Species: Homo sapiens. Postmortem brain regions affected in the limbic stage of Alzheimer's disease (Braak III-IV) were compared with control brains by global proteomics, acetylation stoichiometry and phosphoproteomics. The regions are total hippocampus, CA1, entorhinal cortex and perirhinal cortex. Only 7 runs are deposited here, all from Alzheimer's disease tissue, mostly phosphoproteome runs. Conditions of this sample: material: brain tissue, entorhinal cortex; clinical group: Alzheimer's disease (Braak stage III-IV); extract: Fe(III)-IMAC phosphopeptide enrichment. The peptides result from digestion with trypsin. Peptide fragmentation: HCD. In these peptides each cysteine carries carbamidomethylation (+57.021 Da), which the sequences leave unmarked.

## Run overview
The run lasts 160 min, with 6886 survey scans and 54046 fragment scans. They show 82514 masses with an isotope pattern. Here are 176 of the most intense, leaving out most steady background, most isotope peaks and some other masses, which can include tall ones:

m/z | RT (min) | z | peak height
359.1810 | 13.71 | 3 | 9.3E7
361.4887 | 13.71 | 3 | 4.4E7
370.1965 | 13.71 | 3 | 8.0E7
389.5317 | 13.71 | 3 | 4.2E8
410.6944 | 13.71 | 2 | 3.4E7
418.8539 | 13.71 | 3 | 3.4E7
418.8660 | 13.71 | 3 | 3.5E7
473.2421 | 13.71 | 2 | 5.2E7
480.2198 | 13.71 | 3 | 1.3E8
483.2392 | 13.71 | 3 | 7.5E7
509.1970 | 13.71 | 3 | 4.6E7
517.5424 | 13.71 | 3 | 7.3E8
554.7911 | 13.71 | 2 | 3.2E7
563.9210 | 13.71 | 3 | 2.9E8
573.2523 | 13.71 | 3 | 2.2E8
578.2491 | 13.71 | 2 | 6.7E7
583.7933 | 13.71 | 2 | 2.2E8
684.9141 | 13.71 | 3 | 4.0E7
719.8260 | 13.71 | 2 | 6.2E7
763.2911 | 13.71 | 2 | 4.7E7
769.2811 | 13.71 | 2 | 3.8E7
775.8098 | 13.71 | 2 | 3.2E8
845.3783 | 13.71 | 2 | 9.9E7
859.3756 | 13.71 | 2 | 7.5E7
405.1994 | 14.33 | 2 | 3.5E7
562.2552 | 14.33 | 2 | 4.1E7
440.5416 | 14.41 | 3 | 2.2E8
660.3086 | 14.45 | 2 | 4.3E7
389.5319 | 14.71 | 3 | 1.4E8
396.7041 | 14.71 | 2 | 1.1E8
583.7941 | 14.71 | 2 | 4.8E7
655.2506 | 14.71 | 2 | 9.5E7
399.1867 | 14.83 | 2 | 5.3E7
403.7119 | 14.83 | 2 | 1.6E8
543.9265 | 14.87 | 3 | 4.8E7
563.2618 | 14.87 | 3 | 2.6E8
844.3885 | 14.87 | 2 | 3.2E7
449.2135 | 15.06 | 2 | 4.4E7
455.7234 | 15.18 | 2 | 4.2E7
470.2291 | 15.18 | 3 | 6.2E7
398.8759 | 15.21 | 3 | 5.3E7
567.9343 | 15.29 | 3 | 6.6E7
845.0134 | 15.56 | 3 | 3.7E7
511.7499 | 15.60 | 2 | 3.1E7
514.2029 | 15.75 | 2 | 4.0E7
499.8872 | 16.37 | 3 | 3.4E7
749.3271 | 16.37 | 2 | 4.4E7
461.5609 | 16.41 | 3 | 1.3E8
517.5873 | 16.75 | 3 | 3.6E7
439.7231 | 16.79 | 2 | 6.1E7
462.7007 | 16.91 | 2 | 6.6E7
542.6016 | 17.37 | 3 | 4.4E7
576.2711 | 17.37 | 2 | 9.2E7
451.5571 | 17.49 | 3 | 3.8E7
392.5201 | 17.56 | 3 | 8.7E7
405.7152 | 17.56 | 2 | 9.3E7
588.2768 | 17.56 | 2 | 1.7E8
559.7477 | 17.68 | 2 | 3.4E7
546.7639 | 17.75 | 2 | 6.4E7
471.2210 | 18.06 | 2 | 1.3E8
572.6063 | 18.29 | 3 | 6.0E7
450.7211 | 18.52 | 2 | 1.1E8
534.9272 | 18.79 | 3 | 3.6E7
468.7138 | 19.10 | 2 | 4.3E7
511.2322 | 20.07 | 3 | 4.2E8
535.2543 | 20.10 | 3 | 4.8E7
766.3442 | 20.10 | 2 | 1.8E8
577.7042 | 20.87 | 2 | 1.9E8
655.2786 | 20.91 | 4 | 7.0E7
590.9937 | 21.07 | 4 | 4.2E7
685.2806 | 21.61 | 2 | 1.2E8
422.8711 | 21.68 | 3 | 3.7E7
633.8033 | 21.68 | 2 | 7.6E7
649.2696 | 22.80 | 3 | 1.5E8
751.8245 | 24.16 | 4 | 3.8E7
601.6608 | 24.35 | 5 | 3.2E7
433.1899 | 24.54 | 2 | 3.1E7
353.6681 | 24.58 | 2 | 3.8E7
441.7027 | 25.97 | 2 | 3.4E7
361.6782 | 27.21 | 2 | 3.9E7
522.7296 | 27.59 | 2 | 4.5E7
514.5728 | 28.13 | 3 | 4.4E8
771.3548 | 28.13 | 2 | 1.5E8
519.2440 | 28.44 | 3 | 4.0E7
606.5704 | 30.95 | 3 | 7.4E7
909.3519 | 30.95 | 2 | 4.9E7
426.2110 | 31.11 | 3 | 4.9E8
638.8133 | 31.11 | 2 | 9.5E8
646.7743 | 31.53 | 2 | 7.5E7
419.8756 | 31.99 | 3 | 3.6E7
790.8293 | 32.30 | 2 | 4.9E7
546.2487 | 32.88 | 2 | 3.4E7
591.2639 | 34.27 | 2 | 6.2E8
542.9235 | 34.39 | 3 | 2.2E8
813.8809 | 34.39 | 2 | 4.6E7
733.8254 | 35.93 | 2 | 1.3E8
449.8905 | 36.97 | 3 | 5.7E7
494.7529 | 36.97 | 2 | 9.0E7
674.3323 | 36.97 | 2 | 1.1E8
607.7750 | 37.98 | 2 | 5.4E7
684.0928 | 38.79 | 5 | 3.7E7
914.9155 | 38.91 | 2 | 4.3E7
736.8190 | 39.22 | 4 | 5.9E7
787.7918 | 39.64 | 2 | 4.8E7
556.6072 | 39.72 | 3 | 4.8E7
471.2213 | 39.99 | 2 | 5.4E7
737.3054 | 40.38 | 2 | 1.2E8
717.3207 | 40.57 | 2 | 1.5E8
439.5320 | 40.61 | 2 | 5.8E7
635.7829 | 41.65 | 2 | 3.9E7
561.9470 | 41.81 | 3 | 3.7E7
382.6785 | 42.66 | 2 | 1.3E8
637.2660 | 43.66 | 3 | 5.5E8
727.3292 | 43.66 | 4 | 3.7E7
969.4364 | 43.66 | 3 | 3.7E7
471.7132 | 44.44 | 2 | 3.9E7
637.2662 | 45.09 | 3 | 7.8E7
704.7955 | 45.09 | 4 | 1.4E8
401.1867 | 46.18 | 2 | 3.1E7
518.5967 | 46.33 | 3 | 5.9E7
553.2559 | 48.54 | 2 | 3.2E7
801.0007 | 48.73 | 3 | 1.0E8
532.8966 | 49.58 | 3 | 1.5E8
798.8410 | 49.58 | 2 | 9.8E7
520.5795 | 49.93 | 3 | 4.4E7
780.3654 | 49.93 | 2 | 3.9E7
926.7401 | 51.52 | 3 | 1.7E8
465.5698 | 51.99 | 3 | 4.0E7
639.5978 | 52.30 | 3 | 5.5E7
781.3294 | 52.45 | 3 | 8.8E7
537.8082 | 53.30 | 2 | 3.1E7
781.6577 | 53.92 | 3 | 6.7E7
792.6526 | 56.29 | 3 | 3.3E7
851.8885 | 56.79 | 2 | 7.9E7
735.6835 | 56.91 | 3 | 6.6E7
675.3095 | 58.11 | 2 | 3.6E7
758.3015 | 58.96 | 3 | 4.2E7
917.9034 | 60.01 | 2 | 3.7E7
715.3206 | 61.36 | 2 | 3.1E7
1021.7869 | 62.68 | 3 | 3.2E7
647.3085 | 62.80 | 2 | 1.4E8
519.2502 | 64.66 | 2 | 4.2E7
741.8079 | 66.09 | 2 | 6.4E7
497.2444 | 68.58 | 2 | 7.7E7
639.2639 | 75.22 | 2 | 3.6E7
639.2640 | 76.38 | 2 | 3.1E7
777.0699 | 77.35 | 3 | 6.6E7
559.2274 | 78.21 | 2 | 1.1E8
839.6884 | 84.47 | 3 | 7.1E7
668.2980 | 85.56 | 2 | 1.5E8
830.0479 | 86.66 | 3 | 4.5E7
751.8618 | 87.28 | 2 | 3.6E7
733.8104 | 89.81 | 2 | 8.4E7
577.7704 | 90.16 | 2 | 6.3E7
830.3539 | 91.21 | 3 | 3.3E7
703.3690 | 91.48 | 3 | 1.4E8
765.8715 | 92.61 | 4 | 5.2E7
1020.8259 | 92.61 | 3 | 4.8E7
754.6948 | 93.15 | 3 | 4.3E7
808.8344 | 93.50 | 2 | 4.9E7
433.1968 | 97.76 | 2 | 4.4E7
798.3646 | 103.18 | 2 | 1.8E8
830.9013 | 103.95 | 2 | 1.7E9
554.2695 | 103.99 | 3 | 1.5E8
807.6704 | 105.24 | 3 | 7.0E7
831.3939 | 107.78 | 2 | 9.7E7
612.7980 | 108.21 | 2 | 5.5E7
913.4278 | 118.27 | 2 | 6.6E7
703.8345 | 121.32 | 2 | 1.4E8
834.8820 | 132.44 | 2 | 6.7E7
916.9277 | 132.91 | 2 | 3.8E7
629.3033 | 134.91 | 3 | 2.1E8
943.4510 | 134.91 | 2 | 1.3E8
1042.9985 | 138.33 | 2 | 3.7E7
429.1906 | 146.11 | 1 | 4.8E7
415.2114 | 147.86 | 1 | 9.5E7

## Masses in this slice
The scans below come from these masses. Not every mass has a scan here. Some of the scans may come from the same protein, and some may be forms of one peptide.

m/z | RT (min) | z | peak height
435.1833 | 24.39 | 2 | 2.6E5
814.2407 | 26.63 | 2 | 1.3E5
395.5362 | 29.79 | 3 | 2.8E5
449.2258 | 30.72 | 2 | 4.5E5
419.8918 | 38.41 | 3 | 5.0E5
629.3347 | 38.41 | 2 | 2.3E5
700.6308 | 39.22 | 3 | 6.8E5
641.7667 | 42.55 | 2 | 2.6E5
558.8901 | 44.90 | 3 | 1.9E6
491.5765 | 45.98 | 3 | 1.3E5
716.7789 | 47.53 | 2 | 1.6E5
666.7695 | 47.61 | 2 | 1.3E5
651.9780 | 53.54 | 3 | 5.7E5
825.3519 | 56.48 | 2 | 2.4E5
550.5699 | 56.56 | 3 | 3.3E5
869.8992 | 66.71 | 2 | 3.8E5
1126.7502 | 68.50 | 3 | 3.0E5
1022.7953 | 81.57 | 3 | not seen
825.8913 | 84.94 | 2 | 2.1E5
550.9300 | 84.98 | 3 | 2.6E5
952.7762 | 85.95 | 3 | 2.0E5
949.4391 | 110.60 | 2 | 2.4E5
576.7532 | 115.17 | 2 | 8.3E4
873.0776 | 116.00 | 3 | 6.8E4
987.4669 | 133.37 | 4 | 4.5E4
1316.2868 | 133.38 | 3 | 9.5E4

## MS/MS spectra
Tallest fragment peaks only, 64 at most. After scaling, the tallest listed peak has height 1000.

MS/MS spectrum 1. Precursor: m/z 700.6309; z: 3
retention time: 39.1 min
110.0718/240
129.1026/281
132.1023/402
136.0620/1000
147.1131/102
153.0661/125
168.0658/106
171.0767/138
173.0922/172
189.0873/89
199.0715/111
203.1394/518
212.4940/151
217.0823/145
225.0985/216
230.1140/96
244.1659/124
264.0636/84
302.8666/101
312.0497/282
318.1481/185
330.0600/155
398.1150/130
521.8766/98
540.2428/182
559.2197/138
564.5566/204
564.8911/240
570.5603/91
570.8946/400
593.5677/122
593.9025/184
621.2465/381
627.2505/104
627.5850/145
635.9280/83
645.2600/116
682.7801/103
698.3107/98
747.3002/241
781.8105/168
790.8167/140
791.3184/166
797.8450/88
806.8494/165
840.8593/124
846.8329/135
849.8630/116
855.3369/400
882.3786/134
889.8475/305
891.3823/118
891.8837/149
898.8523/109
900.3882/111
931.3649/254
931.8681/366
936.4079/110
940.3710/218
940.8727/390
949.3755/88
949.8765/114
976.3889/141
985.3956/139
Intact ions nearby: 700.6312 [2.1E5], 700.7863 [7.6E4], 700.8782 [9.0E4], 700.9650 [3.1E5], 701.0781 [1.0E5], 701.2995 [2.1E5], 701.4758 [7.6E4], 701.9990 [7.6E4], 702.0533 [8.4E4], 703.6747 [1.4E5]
Assignments:
y1	132.1023
y2	203.1394
b2	225.0985
b5	540.2428
b11++	682.7801
b12++	747.3002
b13++	790.8167
b14++	855.3369
b15++	898.8523
b16++	949.3755
b12-H3PO4++	698.3107
b13-H2O++	781.8105
b15-H3PO4++	849.8630
b15-H2O++	889.8475
b16-H3PO4++	900.3882
b16-H2O++	940.3710
b16-NH3++	940.8727
b17-NH3++	976.3889
immonium H	110.0718
b13++ M+1	791.3184
b16++ M+1	949.8765
Plausible peptides:
1) HSVTDKRDS(ph)EEESESTAL (prob. 0.95)

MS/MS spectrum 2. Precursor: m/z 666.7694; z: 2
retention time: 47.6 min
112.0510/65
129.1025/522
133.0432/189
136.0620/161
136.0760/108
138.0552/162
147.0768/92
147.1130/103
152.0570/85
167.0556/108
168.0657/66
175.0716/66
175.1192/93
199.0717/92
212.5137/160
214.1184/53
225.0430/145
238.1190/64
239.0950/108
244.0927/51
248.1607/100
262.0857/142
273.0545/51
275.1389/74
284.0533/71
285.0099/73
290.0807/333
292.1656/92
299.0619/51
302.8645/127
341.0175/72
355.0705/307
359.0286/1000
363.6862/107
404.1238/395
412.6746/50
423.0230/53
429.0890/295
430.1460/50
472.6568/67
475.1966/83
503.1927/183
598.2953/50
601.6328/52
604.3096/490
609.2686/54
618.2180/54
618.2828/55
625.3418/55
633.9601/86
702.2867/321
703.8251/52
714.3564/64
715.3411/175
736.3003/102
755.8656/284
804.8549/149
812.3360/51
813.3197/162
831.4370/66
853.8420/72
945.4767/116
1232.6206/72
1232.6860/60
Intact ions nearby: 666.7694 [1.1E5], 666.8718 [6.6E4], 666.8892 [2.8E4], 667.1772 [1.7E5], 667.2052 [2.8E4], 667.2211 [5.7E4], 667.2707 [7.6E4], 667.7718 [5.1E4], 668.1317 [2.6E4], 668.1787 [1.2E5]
Assignments:
y1	147.1130
y6	702.2867
b2	290.0807
b3	404.1238
b4	503.1927
y1-H2O	129.1025
y6-H3PO4	604.3096
y7-H2O	812.3360
y7-NH3	813.3197
y8-H3PO4	831.4370
y9-H3PO4	945.4767
a1	133.0432
a2	262.0857
a4	475.1966
Plausible peptides:
1) CENVQPSGS(ph)FK (prob. 0.55)
2) CENVQPS(ph)GSFK (prob. 0.40)

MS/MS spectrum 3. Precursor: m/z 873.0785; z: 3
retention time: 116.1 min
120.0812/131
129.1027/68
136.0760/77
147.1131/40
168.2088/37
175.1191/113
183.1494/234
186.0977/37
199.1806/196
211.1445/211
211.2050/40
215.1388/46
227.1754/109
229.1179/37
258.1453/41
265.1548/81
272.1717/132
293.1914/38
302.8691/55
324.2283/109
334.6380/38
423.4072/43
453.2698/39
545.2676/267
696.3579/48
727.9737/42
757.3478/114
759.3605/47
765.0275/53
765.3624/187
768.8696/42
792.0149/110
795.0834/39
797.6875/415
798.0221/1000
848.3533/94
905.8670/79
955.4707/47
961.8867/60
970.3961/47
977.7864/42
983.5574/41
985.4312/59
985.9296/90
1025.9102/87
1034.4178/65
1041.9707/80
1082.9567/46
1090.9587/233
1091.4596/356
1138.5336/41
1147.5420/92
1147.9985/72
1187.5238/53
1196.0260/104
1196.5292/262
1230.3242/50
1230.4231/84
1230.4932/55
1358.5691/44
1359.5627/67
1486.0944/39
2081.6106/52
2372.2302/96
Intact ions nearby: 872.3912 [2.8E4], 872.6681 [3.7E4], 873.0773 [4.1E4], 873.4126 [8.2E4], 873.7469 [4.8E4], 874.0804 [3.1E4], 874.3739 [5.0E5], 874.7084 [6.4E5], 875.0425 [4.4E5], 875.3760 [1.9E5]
Assignments:
y1	175.1191
y5	545.2676
y7	757.3478
y15++	848.3533
y16++	905.8670
y18++	1034.4178
y19++	1090.9587
y21++	1196.0260
y21+++	797.6875
b2	227.1754
b3	324.2283
y18-H3PO4++	985.4312
y18-NH3++	1025.9102
y19-H3PO4++	1041.9707
y21-NH3++	1187.5238
a2	199.1806
internal PILE	453.2698
internal PILEQD	696.3579
y21+++ M+1	798.0221
y18-H3PO4++ M+1	985.9296
y19++ M+1	1091.4596
y21++ M+1	1196.5292
Plausible peptides:
1) LLPILEQDGIENSRDS(ph)PDGPTDR (prob. 0.75)
2) LLPILEQDGIENS(ph)RDSPDGPTDR (prob. 0.10)

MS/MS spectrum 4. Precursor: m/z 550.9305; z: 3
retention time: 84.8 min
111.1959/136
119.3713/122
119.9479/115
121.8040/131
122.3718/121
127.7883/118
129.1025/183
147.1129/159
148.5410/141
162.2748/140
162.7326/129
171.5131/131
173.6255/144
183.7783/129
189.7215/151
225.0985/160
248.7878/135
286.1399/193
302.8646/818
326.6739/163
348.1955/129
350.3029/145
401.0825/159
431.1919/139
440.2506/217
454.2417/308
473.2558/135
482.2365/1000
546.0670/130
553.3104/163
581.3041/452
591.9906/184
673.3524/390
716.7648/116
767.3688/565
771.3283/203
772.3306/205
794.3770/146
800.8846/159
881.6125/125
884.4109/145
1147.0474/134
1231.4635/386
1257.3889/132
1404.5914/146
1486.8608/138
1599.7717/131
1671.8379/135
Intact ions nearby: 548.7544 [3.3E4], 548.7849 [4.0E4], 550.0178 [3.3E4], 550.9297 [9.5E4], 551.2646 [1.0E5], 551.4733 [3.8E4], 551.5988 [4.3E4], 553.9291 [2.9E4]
Assignments:
y1	147.1129
y6	771.3283
y7	884.4109
b2	225.0985
b5	482.2365
b6	581.3041
b7++	326.6739
b8	767.3688
y1-H2O	129.1025
y6-H3PO4	673.3524
a5	454.2417
a6	553.3104
internal VAD	286.1399
Plausible peptides:
1) HSSGIVADLSEQS(ph)LK (prob. 0.85)
2) HSSGIVADLS(ph)EQSLK (prob. 0.15)

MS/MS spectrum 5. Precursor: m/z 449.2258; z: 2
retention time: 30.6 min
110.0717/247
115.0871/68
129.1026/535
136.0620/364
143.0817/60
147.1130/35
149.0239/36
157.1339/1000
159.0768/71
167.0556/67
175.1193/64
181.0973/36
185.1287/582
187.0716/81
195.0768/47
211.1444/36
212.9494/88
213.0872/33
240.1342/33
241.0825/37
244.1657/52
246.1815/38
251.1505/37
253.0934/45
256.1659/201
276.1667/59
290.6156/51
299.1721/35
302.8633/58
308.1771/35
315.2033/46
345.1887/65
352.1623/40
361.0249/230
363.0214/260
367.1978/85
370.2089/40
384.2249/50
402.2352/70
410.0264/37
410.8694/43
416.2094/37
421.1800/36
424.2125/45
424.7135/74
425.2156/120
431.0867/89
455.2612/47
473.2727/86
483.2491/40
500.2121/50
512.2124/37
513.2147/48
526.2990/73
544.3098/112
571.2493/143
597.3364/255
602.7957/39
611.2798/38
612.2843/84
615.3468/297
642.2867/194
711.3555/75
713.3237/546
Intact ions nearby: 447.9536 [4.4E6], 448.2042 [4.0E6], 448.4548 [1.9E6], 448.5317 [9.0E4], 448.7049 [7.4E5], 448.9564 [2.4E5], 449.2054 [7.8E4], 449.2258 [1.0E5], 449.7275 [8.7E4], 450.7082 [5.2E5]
Assignments:
y1	147.1130
y2	246.1815
y4	500.2121
y5	571.2493
y6	642.2867
y7	713.3237
b2	185.1287
b3	256.1659
y1-H2O	129.1026
y3-H3PO4	315.2033
y4-H3PO4	402.2352
y5-H3PO4	473.2727
y6-H3PO4	544.3098
y7-H3PO4	615.3468
y7-H3PO4++	308.1771
a2	157.1339
internal AA-CO	115.0871
internal AA	143.0817
internal AS	159.0768
Plausible peptides:
1) ALAAASS(ph)VK (prob. 0.90)
2) ALAAAS(ph)SVK (prob. 0.10)

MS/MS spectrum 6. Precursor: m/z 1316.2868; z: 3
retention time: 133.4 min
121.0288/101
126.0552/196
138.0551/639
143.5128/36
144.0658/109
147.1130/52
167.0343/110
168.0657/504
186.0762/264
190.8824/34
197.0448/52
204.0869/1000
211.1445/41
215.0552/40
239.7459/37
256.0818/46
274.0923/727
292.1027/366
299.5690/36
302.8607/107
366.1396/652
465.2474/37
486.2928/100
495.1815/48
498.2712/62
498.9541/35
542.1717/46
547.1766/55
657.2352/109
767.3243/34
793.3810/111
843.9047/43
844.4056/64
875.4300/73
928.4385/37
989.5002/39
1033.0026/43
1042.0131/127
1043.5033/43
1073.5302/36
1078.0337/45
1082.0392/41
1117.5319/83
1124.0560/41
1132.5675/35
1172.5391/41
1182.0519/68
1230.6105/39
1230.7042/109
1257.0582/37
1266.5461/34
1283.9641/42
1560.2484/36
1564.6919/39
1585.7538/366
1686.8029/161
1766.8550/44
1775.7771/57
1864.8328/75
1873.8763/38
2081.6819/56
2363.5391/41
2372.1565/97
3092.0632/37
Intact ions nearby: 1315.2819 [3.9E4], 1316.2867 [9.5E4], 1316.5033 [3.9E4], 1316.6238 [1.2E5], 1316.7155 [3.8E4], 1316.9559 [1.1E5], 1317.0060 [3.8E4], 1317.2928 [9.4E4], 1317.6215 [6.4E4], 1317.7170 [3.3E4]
Assignments:
y1	147.1130
y4	486.2928
y8	875.4300
y10	1117.5319
y11	1230.6105
y14	1585.7538
y14++	793.3810
y15	1686.8029
y15++	843.9047
y18++	1042.0131
b10	1043.5033
b14	1564.6919
b17	1864.8328
y16-NH3++	928.4385
y18-H2O++	1033.0026
b16-H2O	1775.7771
b17-H3PO4	1766.8550
b20-H3PO4++	1082.0392
b21-H3PO4++	1132.5675
b21-H2O++	1172.5391
internal PLWT	498.2712
y15++ M+1	844.4056
Plausible peptides:
1) SAGQENLETLKS(ph)PETQAPLWTPEEINQGAM(ox)NPLEK (prob. 0.80)
2) S(ph)AGQENLETLKSPETQAPLWTPEEINQGAM(ox)NPLEK (prob. 0.10)

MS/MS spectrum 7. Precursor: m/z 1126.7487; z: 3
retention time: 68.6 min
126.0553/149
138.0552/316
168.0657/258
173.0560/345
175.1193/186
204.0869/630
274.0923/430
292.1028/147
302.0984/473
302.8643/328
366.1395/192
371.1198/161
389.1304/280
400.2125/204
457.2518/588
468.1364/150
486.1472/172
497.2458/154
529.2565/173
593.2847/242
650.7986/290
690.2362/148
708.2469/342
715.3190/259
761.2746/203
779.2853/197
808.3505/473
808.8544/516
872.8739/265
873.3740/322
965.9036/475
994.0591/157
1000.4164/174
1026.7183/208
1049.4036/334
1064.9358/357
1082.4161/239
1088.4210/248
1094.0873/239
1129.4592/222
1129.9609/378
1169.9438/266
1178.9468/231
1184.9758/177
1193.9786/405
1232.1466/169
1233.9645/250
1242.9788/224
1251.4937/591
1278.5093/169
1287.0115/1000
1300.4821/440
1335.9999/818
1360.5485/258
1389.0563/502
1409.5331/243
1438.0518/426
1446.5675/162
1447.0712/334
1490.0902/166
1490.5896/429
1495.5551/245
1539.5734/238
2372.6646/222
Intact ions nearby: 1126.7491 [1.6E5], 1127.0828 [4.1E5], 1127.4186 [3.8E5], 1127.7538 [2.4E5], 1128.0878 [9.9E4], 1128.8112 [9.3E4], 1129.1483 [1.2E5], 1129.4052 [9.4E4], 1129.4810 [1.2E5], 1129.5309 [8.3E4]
Assignments:
y1	175.1193
y5	457.2518
y8++	400.2125
y10++	529.2565
y11++	593.2847
y12++	650.7986
y13++	715.3190
y15++	808.3505
y16++	872.8739
y18++	965.9036
y19++	1049.4036
y22++	1242.9788
y23++	1300.4821
y24++	1335.9999
y25++	1409.5331
y26++	1438.0518
y27++	1495.5551
b2	173.0560
b3	302.0984
b4	389.1304
b7	708.2469
b8	779.2853
y19-H3PO4++	1000.4164
y20-H3PO4++	1064.9358
y21-H3PO4++	1129.4592
y21-NH3++	1169.9438
y22-H3PO4++	1193.9786
y22-H2O++	1233.9645
y23-H3PO4++	1251.4937
y24-H3PO4++	1287.0115
y25-H3PO4++	1360.5485
y26-H3PO4++	1389.0563
y27-H3PO4++	1446.5675
y28-H3PO4++	1490.0902
b4-H2O	371.1198
b5-H2O	486.1472
b7-H2O	690.2362
b8-H2O	761.2746
prec-H3PO4+++	1094.0873
y15++ M+1	808.8544
y16++ M+1	873.3740
y21-H3PO4++ M+1	1129.9609
y27-H3PO4++ M+1	1447.0712
y28-H3PO4++ M+1	1490.5896
Plausible peptides:
1) DGESDGFADEEES(ph)GEEGEEDQEEGREPGAGR (prob. 0.99)

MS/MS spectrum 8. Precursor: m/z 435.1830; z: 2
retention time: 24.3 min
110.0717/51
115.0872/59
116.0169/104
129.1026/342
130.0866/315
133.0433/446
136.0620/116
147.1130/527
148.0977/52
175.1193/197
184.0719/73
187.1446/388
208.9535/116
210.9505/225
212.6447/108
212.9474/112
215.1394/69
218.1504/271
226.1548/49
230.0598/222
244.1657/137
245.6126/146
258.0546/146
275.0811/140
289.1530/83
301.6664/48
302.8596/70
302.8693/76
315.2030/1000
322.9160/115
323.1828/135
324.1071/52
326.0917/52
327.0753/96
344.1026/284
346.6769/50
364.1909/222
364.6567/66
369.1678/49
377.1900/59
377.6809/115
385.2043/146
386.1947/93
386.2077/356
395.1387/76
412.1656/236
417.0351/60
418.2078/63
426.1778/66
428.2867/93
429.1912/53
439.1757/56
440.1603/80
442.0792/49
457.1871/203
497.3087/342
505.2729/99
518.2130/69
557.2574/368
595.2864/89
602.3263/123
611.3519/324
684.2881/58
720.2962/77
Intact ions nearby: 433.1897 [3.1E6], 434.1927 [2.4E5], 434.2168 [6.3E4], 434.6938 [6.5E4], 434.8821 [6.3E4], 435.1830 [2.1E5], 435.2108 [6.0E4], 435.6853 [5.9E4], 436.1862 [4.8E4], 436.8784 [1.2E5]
Assignments:
y1	147.1130
y2	218.1504
y3	315.2030
y4	428.2867
y5	595.2864
b2	275.0811
b3	442.0792
y1-H2O	129.1026
y1-NH3	130.0866
y5-H3PO4	497.3087
y6-H3PO4	611.3519
b2-NH3	258.0546
b3-H3PO4	344.1026
b4-H3PO4	457.1871
a1	133.0433
prec-H3PO4++	386.1947
prec-H2O++	426.1778
Plausible peptides:
1) CNS(ph)LPAK (prob. 0.99)

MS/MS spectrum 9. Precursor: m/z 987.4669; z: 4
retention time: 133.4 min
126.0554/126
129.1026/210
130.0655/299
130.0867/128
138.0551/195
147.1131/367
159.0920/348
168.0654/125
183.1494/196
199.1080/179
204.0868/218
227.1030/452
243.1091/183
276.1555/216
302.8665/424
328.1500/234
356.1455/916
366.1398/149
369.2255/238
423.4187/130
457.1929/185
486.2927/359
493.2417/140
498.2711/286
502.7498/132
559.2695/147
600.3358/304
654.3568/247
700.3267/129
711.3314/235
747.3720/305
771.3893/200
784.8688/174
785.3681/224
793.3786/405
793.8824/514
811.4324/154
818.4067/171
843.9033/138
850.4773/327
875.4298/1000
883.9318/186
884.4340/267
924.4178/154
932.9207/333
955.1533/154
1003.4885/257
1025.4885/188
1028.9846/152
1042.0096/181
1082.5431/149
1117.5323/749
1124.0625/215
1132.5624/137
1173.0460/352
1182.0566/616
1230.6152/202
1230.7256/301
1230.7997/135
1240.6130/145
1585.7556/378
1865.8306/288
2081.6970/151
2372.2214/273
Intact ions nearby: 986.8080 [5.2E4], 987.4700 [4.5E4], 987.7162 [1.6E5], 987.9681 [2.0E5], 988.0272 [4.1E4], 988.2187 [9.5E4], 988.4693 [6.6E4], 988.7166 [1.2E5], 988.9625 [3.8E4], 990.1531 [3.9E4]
Assignments:
y1	147.1131
y2	276.1555
y4	486.2927
y5	600.3358
y6	747.3720
y7	818.4067
y8	875.4298
y9	1003.4885
y10	1117.5323
y10++	559.2695
y11	1230.6152
y14	1585.7556
y14++	793.3786
y15++	843.9033
y18++	1042.0096
b7	700.3267
b17++	932.9207
y1-H2O	129.1026
y1-NH3	130.0867
y8-CH4SO	811.4324
y9-H2O++	493.2417
y14-NH3++	784.8688
b10-H2O	1025.4885
b12-H3PO4	1240.6130
b17-H3PO4++	883.9318
b19-H2O++	1028.9846
b21-H3PO4++	1132.5624
b21-NH3++	1173.0460
internal TP	199.1080
internal PE	227.1030
internal NQ	243.1091
internal PET	328.1500
internal PEE	356.1455
internal TPEE	457.1929
internal PLWT	498.2711
internal PEEINQ	711.3314
immonium W	159.0920
y14-NH3++ M+1	785.3681
y14++ M+1	793.8824
b17-H3PO4++ M+1	884.4340
Plausible peptides:
1) SAGQENLETLKS(ph)PETQAPLWTPEEINQGAM(ox)NPLEK (prob. 0.55)
2) SAGQENLET(ph)LKSPETQAPLWTPEEINQGAM(ox)NPLEK (prob. 0.30)
3) SAGQENLETLKSPET(ph)QAPLWTPEEINQGAM(ox)NPLEK (prob. 0.05)

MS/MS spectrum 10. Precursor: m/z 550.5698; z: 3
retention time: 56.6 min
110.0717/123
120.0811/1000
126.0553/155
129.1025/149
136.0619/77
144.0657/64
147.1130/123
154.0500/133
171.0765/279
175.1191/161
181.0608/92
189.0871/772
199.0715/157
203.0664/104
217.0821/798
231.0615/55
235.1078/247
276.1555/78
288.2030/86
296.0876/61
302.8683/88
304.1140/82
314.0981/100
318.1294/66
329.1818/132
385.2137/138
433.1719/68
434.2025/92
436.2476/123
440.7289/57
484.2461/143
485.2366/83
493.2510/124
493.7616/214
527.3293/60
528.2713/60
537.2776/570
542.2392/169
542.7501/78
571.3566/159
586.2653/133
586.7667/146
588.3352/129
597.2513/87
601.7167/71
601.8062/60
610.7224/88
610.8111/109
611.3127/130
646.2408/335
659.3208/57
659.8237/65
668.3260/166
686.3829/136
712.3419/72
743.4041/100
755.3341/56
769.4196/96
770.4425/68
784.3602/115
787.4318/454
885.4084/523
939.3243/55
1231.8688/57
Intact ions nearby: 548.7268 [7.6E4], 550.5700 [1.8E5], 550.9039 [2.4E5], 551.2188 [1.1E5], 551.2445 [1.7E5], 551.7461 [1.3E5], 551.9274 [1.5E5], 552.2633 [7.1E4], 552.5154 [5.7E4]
Assignments:
y1	147.1130
y2	276.1555
y5	588.3352
y6	755.3341
y8++	485.2366
y9++	542.7501
y10++	586.2653
b2	217.0821
y1-H2O	129.1025
y6-H3PO4++	329.1818
y7-H3PO4	770.4425
y8-H3PO4++	436.2476
y9-H3PO4++	493.7616
y10-H3PO4++	537.2776
y11-H3PO4++	610.8111
y12-H3PO4++	668.3260
b2-H2O	199.0715
b3-H2O	314.0981
a2	189.0871
a3	304.1140
internal SD	203.0664
internal FS	235.1078
immonium F	120.0811
y10++ M+1	586.7667
y11-H3PO4++ M+1	611.3127
Plausible peptides:
1) ESDFSDTLS(ph)PSKEK (prob. 0.99)

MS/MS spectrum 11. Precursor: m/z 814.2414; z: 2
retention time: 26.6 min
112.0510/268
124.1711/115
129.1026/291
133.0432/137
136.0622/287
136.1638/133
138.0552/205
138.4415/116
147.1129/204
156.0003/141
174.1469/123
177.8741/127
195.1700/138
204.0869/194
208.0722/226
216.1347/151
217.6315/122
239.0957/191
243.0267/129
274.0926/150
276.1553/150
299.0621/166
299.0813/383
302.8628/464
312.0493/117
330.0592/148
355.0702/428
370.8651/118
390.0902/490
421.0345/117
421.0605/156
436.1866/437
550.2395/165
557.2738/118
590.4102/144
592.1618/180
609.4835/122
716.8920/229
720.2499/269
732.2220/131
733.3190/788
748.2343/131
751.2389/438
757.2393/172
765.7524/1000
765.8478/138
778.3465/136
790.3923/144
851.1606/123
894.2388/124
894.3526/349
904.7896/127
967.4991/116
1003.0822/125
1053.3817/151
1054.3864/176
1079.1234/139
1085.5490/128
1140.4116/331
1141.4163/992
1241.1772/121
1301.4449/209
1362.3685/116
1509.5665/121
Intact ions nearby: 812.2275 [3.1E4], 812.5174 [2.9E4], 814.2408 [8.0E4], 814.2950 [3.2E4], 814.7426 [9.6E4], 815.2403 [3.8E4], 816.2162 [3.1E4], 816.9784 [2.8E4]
Assignments:
y1	147.1129
y2	276.1553
y3	436.1866
y6	733.3190
y8	1053.3817
y9	1140.4116
y1-H2O	129.1026
b3-H3PO4	390.0902
b7-H3PO4	894.2388
immonium C(cam)	133.0432
y8 M+1	1054.3864
Plausible peptides:
1) S(ph)CCSCCPAECEK (prob. 0.99)

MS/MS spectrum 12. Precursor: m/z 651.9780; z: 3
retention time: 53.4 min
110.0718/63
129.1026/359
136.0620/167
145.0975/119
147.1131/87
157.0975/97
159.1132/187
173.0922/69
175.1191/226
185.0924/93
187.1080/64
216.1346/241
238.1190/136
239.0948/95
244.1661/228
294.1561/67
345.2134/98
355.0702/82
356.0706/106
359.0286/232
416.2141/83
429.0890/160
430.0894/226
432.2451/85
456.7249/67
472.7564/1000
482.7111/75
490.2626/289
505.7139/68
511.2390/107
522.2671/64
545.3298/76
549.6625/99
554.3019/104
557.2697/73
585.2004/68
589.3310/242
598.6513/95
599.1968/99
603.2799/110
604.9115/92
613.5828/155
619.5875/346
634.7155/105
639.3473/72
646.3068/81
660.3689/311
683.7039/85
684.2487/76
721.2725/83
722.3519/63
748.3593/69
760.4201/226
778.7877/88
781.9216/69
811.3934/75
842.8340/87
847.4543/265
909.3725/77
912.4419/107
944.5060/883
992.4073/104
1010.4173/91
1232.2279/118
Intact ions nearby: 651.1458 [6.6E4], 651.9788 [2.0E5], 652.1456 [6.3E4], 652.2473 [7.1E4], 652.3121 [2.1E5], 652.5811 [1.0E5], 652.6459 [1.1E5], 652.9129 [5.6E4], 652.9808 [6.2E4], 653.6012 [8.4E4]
Assignments:
y1	147.1131
y2	244.1661
y3	345.2134
y4	432.2451
y5	545.3298
y7	760.4201
y8	847.4543
y9	944.5060
y9++	472.7564
b2	216.1346
b9	909.3725
b10	1010.4173
b10++	505.7139
y1-H2O	129.1026
b7-H3PO4	639.3473
b9-H3PO4	811.3934
b10-H3PO4	912.4419
b10-H2O	992.4073
b10-H3PO4++	456.7249
prec-NH3+++	646.3068
internal PS-CO	157.0975
internal SV-CO	159.1132
internal PS	185.0924
internal SV	187.1080
internal SSQL	416.2141
Plausible peptides:
1) SKS(ph)PASVN(deam)GTPSSQLSTPK (prob. 0.90)

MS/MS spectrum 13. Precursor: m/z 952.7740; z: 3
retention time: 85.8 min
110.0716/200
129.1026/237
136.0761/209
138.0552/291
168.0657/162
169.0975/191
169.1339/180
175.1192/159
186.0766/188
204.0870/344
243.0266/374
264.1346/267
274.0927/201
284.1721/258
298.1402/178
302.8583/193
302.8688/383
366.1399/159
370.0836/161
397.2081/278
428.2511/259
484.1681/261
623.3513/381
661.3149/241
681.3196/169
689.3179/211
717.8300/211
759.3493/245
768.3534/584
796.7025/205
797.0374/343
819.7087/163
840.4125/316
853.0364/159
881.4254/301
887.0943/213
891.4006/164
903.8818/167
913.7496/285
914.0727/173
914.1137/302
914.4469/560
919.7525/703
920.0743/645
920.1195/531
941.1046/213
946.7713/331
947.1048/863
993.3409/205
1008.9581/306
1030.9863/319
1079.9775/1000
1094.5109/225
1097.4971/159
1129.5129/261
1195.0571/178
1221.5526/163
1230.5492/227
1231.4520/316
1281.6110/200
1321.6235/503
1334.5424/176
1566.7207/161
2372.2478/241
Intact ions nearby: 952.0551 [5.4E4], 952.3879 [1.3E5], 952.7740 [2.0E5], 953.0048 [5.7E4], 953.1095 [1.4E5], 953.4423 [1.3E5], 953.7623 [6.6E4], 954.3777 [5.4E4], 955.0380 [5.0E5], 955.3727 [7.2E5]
Assignments:
y2	284.1721
y5	623.3513
y7	891.4006
y11	1321.6235
y11++	661.3149
y14	1566.7207
y18++	1008.9581
y26+++	919.7525
b4	397.2081
b9	840.4125
b14++	689.3179
b15++	717.8300
b16++	768.3534
y1-H2O	129.1026
y25-H3PO4++	1281.6110
b16-H2O++	759.3493
a2	169.1339
prec-H3PO4+++	920.1195
prec-H2O+++	946.7713
prec-NH3+++	947.1048
internal PAE	298.1402
immonium H	110.0716
immonium Y	136.0761
Plausible peptides:
1) VPAEGSEGLPESHSGTPGYLTS(ph)PELHK (prob. 0.70)
2) VPAEGSEGLPESHSGTPGY(ph)LTSPELHK (prob. 0.10)
3) VPAEGSEGLPESHSGTPGYLT(ph)SPELHK (prob. 0.10)

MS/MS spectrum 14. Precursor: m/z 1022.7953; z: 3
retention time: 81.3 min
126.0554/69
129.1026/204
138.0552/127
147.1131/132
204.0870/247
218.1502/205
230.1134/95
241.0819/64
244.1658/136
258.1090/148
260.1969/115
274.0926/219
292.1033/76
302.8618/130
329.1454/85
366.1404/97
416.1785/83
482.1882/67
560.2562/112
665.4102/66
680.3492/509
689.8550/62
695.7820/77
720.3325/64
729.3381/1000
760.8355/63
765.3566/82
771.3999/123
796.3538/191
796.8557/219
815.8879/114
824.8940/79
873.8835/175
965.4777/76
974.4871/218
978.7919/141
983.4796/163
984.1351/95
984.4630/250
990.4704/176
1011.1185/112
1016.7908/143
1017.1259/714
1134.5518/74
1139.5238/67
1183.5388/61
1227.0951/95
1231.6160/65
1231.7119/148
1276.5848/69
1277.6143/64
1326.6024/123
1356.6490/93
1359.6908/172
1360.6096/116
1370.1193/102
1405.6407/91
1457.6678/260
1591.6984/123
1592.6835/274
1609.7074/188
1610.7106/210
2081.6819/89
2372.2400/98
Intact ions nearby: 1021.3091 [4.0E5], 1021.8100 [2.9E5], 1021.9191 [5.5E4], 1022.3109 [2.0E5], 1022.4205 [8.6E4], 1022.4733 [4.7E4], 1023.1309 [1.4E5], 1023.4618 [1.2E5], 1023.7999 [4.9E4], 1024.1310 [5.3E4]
Assignments:
y1	147.1131
y2	218.1502
y7	771.3999
y9	983.4796
y12	1360.6096
y13	1457.6678
y13++	729.3381
y21++	1139.5238
b2	258.1090
b3	329.1454
b4	416.1785
b16	1609.7074
y1-H2O	129.1026
y9-H2O	965.4777
y13-H3PO4	1359.6908
y13-H3PO4++	680.3492
y13-H2O++	720.3325
b2-NH3	241.0819
b15-H2O++	760.8355
b16-H2O	1591.6984
b16-NH3	1592.6835
b16-H2O++	796.3538
a2	230.1134
prec-H2O+++	1016.7908
prec-NH3+++	1017.1259
b16-H2O++ M+1	796.8557
b16 M+1	1610.7106
Plausible peptides:
1) QEASTGQSPEDHASLAPPLS(ph)PDHSSLEAK (prob. 0.90)

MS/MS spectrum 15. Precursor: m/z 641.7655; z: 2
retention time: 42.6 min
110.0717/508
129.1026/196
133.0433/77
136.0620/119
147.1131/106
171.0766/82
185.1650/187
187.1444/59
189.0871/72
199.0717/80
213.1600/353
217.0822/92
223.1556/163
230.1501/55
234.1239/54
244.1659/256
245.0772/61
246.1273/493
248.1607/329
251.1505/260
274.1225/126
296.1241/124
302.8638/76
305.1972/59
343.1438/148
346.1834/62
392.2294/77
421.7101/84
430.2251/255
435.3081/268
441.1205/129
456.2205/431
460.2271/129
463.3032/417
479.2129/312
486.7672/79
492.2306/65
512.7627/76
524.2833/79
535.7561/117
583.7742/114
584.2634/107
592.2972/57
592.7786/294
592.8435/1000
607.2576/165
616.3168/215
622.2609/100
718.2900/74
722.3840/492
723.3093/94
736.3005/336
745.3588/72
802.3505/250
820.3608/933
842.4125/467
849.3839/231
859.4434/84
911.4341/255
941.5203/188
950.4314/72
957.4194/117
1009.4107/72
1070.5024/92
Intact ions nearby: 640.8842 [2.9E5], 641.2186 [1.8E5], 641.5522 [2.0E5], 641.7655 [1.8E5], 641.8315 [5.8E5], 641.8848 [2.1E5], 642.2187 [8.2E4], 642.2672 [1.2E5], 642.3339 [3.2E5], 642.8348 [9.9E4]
Assignments:
y3	346.1834
y4	460.2271
y6	616.3168
y7	745.3588
y8	842.4125
y8++	421.7101
y9	1009.4107
b2	274.1225
b3	441.1205
y9-H3PO4	911.4341
y9-H3PO4++	456.2205
y10-H3PO4++	512.7627
b3-H3PO4	343.1438
a1	133.0433
a2	246.1273
prec-H3PO4++	592.7786
Plausible peptides:
1) CIS(ph)PEGVNGNR (prob. 0.99)

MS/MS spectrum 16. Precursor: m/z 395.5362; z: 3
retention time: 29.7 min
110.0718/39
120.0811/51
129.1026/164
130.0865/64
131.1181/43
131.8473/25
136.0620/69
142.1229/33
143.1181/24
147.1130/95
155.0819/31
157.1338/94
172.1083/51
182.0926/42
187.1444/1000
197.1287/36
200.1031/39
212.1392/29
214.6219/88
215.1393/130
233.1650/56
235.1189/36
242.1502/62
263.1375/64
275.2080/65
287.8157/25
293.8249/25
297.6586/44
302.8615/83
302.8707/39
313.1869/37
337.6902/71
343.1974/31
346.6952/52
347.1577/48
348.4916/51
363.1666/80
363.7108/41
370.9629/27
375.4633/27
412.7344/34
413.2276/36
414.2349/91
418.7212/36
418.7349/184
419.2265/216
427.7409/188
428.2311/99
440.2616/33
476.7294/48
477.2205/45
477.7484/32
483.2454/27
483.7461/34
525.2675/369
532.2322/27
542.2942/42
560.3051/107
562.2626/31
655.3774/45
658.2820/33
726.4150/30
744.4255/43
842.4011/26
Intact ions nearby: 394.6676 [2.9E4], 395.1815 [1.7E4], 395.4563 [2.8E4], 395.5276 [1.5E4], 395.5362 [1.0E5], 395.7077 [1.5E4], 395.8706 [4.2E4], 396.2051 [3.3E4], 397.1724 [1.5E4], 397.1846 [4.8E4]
Assignments:
y1	147.1130
y2	275.2080
y5	658.2820
y7	842.4011
b2	215.1393
b3	343.1974
b4	414.2349
y1-H2O	129.1026
y1-NH3	130.0865
y5-H3PO4	560.3051
y7-H3PO4	744.4255
y8-H2O++	476.7294
y8-NH3++	477.2205
b2-H2O	197.1287
a2	187.1444
internal LQA	313.1869
Plausible peptides:
1) TLQALS(ph)SEKK (prob. 0.60)
2) TLQALSS(ph)EKK (prob. 0.35)

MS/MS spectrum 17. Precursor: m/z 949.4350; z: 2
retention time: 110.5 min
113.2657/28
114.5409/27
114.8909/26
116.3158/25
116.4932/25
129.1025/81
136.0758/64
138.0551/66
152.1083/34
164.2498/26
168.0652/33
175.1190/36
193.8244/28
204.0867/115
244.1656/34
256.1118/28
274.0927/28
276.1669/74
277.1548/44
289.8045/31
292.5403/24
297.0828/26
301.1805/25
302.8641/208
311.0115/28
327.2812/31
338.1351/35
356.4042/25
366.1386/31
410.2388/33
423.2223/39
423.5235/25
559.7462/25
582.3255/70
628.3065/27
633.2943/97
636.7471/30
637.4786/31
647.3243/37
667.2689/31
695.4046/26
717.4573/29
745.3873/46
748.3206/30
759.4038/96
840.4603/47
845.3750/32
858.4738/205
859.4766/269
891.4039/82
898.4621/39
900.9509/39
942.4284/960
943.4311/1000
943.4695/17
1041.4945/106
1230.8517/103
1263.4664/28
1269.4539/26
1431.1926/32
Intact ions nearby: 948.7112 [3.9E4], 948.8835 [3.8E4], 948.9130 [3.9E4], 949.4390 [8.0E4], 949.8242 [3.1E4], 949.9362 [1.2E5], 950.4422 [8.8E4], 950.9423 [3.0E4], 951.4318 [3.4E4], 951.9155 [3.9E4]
Assignments:
y1	175.1190
y2	276.1669
y5	633.2943
y6	748.3206
y7	845.3750
y8	942.4284
y9	1041.4945
b2	277.1548
b7-H3PO4	759.4038
b8-H3PO4	858.4738
internal PPDNQD	667.2689
immonium Y	136.0758
y8 M+1	943.4311
Plausible peptides:
1) YLTAS(ph)QLVPPDNQDTR (prob. 0.65)
2) YLT(ph)ASQLVPPDNQDTR (prob. 0.35)

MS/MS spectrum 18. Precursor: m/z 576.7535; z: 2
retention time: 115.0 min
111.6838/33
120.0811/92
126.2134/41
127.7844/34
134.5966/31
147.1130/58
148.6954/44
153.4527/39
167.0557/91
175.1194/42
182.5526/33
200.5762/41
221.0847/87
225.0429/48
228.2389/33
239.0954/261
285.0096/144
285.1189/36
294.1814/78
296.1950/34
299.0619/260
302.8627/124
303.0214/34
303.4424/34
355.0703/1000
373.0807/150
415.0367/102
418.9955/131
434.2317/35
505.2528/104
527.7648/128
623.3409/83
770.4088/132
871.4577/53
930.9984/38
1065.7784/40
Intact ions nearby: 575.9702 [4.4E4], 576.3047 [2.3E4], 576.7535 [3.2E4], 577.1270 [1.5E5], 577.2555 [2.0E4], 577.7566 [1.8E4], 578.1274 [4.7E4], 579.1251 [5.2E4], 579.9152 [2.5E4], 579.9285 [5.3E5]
Assignments:
y1	147.1130
y2	294.1814
y5	623.3409
y6	770.4088
y7	871.4577
b3-H3PO4	285.1189
prec-H3PO4++	527.7648
immonium F	120.0811
Plausible peptides:
1) NS(ph)TFSEIFK (prob. 0.98)

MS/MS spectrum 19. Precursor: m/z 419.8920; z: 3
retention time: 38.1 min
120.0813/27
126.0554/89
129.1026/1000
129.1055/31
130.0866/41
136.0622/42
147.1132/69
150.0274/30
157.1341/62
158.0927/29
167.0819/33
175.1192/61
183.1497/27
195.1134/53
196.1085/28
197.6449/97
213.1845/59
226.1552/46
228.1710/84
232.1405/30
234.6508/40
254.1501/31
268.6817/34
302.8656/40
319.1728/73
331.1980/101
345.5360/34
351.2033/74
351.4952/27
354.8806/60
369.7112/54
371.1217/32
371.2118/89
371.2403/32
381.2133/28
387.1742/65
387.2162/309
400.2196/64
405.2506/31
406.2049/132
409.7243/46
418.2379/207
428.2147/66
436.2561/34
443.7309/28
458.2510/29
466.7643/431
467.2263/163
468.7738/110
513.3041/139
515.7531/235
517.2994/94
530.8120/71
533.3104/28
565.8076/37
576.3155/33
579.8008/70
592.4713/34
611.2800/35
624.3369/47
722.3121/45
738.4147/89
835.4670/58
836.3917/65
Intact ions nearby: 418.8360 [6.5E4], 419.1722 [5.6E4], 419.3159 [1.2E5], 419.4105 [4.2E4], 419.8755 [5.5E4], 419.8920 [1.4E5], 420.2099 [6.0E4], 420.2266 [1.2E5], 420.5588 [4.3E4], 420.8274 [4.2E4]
Assignments:
y1	147.1132
y3	331.1980
y5	611.2800
y7	836.3917
y8++	467.2263
y9++	515.7531
y10++	579.8008
b2	228.1710
y1-H2O	129.1026
y1-NH3	130.0866
y4-H3PO4	400.2196
y5-H3PO4	513.3041
y6-NH3	722.3121
y7-H3PO4	738.4147
y7-H3PO4++	369.7112
y8-H3PO4	835.4670
y8-H3PO4++	418.2379
y9-H3PO4++	466.7643
y10-H3PO4++	530.8120
b4-NH3	405.2506
internal PPQI	436.2561
internal PPPQI	533.3104
Plausible peptides:
1) VKPPPQIS(ph)PSK (prob. 0.99)

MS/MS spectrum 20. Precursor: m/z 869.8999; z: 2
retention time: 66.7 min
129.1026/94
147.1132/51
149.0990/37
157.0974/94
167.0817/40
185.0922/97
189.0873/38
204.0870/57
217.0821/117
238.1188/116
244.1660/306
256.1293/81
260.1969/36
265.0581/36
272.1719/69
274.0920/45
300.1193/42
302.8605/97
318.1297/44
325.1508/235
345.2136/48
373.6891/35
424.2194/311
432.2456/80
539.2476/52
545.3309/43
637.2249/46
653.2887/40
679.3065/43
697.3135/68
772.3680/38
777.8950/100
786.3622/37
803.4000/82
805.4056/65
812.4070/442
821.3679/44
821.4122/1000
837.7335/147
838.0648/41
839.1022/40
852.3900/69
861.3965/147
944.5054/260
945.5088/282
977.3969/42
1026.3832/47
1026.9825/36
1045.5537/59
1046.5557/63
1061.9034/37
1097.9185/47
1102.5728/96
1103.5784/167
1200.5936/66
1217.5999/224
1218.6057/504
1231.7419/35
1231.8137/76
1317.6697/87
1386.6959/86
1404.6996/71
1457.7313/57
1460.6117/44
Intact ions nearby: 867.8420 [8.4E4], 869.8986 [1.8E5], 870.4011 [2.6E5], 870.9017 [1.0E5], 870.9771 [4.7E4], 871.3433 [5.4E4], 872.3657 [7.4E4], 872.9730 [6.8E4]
Compared with scan 12, this peptide measures about 215.13 Da lighter. Recurring here: scan 12's y1, y2, y3, y4, y5 and y9.
Assignments:
y1	147.1132
y2	244.1660
y3	345.2136
y4	432.2456
y5	545.3309
y9	944.5054
y10	1045.5537
y11	1102.5728
y12	1217.5999
b2	185.0922
b3	256.1293
b6	637.2249
y1-H2O	129.1026
b2-H2O	167.0817
b3-H2O	238.1188
b4-H3PO4	325.1508
b5-H3PO4	424.2194
b6-H3PO4	539.2476
b8-H3PO4	697.3135
a2	157.0974
y9 M+1	945.5088
y10 M+1	1046.5557
Plausible peptides:
1) SPAS(ph)VN(deam)GTPSSQLSTPK (prob. 0.90)

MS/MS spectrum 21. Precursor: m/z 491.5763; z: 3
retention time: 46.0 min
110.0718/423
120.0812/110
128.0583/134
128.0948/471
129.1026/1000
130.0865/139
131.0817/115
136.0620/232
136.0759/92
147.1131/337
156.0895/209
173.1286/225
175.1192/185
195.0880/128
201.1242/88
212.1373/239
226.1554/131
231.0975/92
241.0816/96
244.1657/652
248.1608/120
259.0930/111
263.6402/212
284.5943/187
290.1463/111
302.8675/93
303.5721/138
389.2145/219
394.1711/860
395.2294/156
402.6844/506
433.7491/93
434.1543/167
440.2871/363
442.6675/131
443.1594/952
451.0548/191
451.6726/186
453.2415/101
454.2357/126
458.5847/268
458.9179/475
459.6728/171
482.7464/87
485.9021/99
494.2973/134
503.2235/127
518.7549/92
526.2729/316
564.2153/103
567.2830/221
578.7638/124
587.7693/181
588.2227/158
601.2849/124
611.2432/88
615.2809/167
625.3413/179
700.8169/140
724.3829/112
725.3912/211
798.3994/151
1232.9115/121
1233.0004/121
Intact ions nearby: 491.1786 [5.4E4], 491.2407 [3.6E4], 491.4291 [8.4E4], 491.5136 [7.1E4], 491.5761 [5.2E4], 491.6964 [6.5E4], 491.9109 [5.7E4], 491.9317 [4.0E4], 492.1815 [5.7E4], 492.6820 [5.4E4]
Assignments:
y1	147.1131
y2	244.1657
y4	440.2871
b5	611.2432
b11++	615.2809
y1-H2O	129.1026
y1-NH3	130.0865
y2-H2O	226.1554
y11-H3PO4++	567.2830
b8-H3PO4	798.3994
prec-H3PO4+++	458.9179
prec-NH3+++	485.9021
immonium H	110.0718
Plausible peptides:
1) KISS(ph)DLDGHPVPK (prob. 0.50)
2) KIS(ph)SDLDGHPVPK (prob. 0.45)

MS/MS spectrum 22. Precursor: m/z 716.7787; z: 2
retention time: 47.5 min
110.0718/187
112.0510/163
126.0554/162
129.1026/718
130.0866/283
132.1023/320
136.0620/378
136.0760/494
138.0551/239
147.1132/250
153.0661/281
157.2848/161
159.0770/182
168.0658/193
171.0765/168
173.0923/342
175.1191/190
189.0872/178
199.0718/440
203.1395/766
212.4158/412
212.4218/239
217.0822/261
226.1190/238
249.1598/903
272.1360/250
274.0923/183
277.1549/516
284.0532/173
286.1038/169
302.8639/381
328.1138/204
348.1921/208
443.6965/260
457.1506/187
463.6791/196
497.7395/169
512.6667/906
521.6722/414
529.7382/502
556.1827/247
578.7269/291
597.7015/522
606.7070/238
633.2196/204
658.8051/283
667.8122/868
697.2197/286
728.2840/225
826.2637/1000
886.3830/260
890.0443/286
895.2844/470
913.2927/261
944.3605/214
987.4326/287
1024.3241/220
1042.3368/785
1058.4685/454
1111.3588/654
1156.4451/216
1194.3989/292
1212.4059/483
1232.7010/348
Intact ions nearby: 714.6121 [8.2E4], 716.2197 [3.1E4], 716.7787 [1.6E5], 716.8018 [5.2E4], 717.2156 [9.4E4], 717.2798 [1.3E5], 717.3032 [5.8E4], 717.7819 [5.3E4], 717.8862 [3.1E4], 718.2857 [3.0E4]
Relative to scan 1, the neutral mass is about 667.33 Da lighter. Recurring here: scan 1's y1 and y2. Moved by the same mass, divided by the ion's charge: that scan's b13++ to 457.1506 (b7++ here), b14++ to 521.6722 (b8++ here).
Assignments:
y1	132.1023
y2	203.1395
b2	272.1360
b5	697.2197
b6	826.2637
b7	913.2927
b7++	457.1506
b8	1042.3368
b8++	521.6722
b6-H3PO4	728.2840
b7-H2O	895.2844
b8-H3PO4	944.3605
b8-H2O	1024.3241
b8-H2O++	512.6667
b9-H2O	1111.3588
b9-H2O++	556.1827
b10-H2O	1212.4059
b10-H2O++	606.7070
Plausible peptides:
1) RDS(ph)EEESESTAL (prob. 0.99)

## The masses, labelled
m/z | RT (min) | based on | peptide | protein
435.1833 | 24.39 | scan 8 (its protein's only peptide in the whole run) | CNS(ph)LPAK | VPS29 (rests on one peptide)
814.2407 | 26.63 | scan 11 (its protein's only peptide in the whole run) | S(ph)CCSCCPAECEK | MT3 (rests on one peptide)
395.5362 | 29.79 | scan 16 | TLQALS(ph)SEKK (site uncertain) | DCLK2
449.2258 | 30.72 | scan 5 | ALAAASS(ph)VK (site uncertain) | DCLK2
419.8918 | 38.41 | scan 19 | VKPPPQIS(ph)PSK | BCAS3
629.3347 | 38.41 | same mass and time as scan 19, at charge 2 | VKPPPQIS(ph)PSK | BCAS3
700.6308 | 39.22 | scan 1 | HSVTDKRDS(ph)EEESESTAL | ARHGAP44
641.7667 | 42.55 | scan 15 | CIS(ph)PEGVNGNR | DCLK2
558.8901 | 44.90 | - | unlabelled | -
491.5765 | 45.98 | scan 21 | KISS(ph)DLDGHPVPK (site uncertain) | TKT
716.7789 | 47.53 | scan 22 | RDS(ph)EEESESTAL | ARHGAP44
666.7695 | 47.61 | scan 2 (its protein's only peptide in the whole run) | CENVQPSGS(ph)FK (site uncertain) | SDSL (rests on one peptide)
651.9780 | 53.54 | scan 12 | SKS(ph)PASVN(deam)GTPSSQLSTPK | DCLK2
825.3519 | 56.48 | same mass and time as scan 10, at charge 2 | ESDFSDTLS(ph)PSKEK | SLMAP
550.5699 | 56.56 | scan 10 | ESDFSDTLS(ph)PSKEK | SLMAP
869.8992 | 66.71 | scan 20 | SPAS(ph)VN(deam)GTPSSQLSTPK | DCLK2
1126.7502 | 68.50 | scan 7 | DGESDGFADEEES(ph)GEEGEEDQEEGREPGAGR | NES
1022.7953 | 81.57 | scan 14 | QEASTGQSPEDHASLAPPLS(ph)PDHSSLEAK | NES
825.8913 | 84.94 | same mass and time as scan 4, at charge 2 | HSSGIVADLSEQS(ph)LK (site uncertain) | PPP1R7
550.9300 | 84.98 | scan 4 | HSSGIVADLSEQS(ph)LK (site uncertain) | PPP1R7
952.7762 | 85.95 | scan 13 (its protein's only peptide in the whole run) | VPAEGSEGLPESHSGTPGYLTS(ph)PELHK (site uncertain) | EPG5 (rests on one peptide)
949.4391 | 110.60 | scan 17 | YLTAS(ph)QLVPPDNQDTR (site uncertain) | PI4KA
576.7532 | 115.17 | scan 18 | NS(ph)TFSEIFK | TKT
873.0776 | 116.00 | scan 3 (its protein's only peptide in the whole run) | LLPILEQDGIENSRDS(ph)PDGPTDR (site uncertain) | LRSAM1 (rests on one peptide)
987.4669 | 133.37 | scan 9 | SAGQENLETLKS(ph)PETQAPLWTPEEINQGAM(ox)NPLEK (site uncertain) | NES
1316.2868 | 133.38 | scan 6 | SAGQENLETLKS(ph)PETQAPLWTPEEINQGAM(ox)NPLEK (site uncertain) | NES

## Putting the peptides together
- Scans 1 and 22: 2 peptides of Rho GTPase-activating protein 44 (ARHGAP44, Q17R89). These scans cover residues 801-818 of its 818 residues.
- Scans 5, 12, 15, 16 and 20: 5 peptides of Serine/threonine-protein kinase DCLK2 (DCLK2, Q8N568). These scans cover residues 61-70, 176-184, 315-333 and 373-383 of its 766 residues.
- Scans 6, 7, 9 and 14: 3 peptides of Nestin (NES, P48681). These scans cover residues 452-480, 831-865 and 1406-1436 of its 1621 residues.
- Scans 18 and 21: 2 peptides of Transketolase (TKT, P29401). These scans cover residues 102-114 and 344-352 of its 623 residues.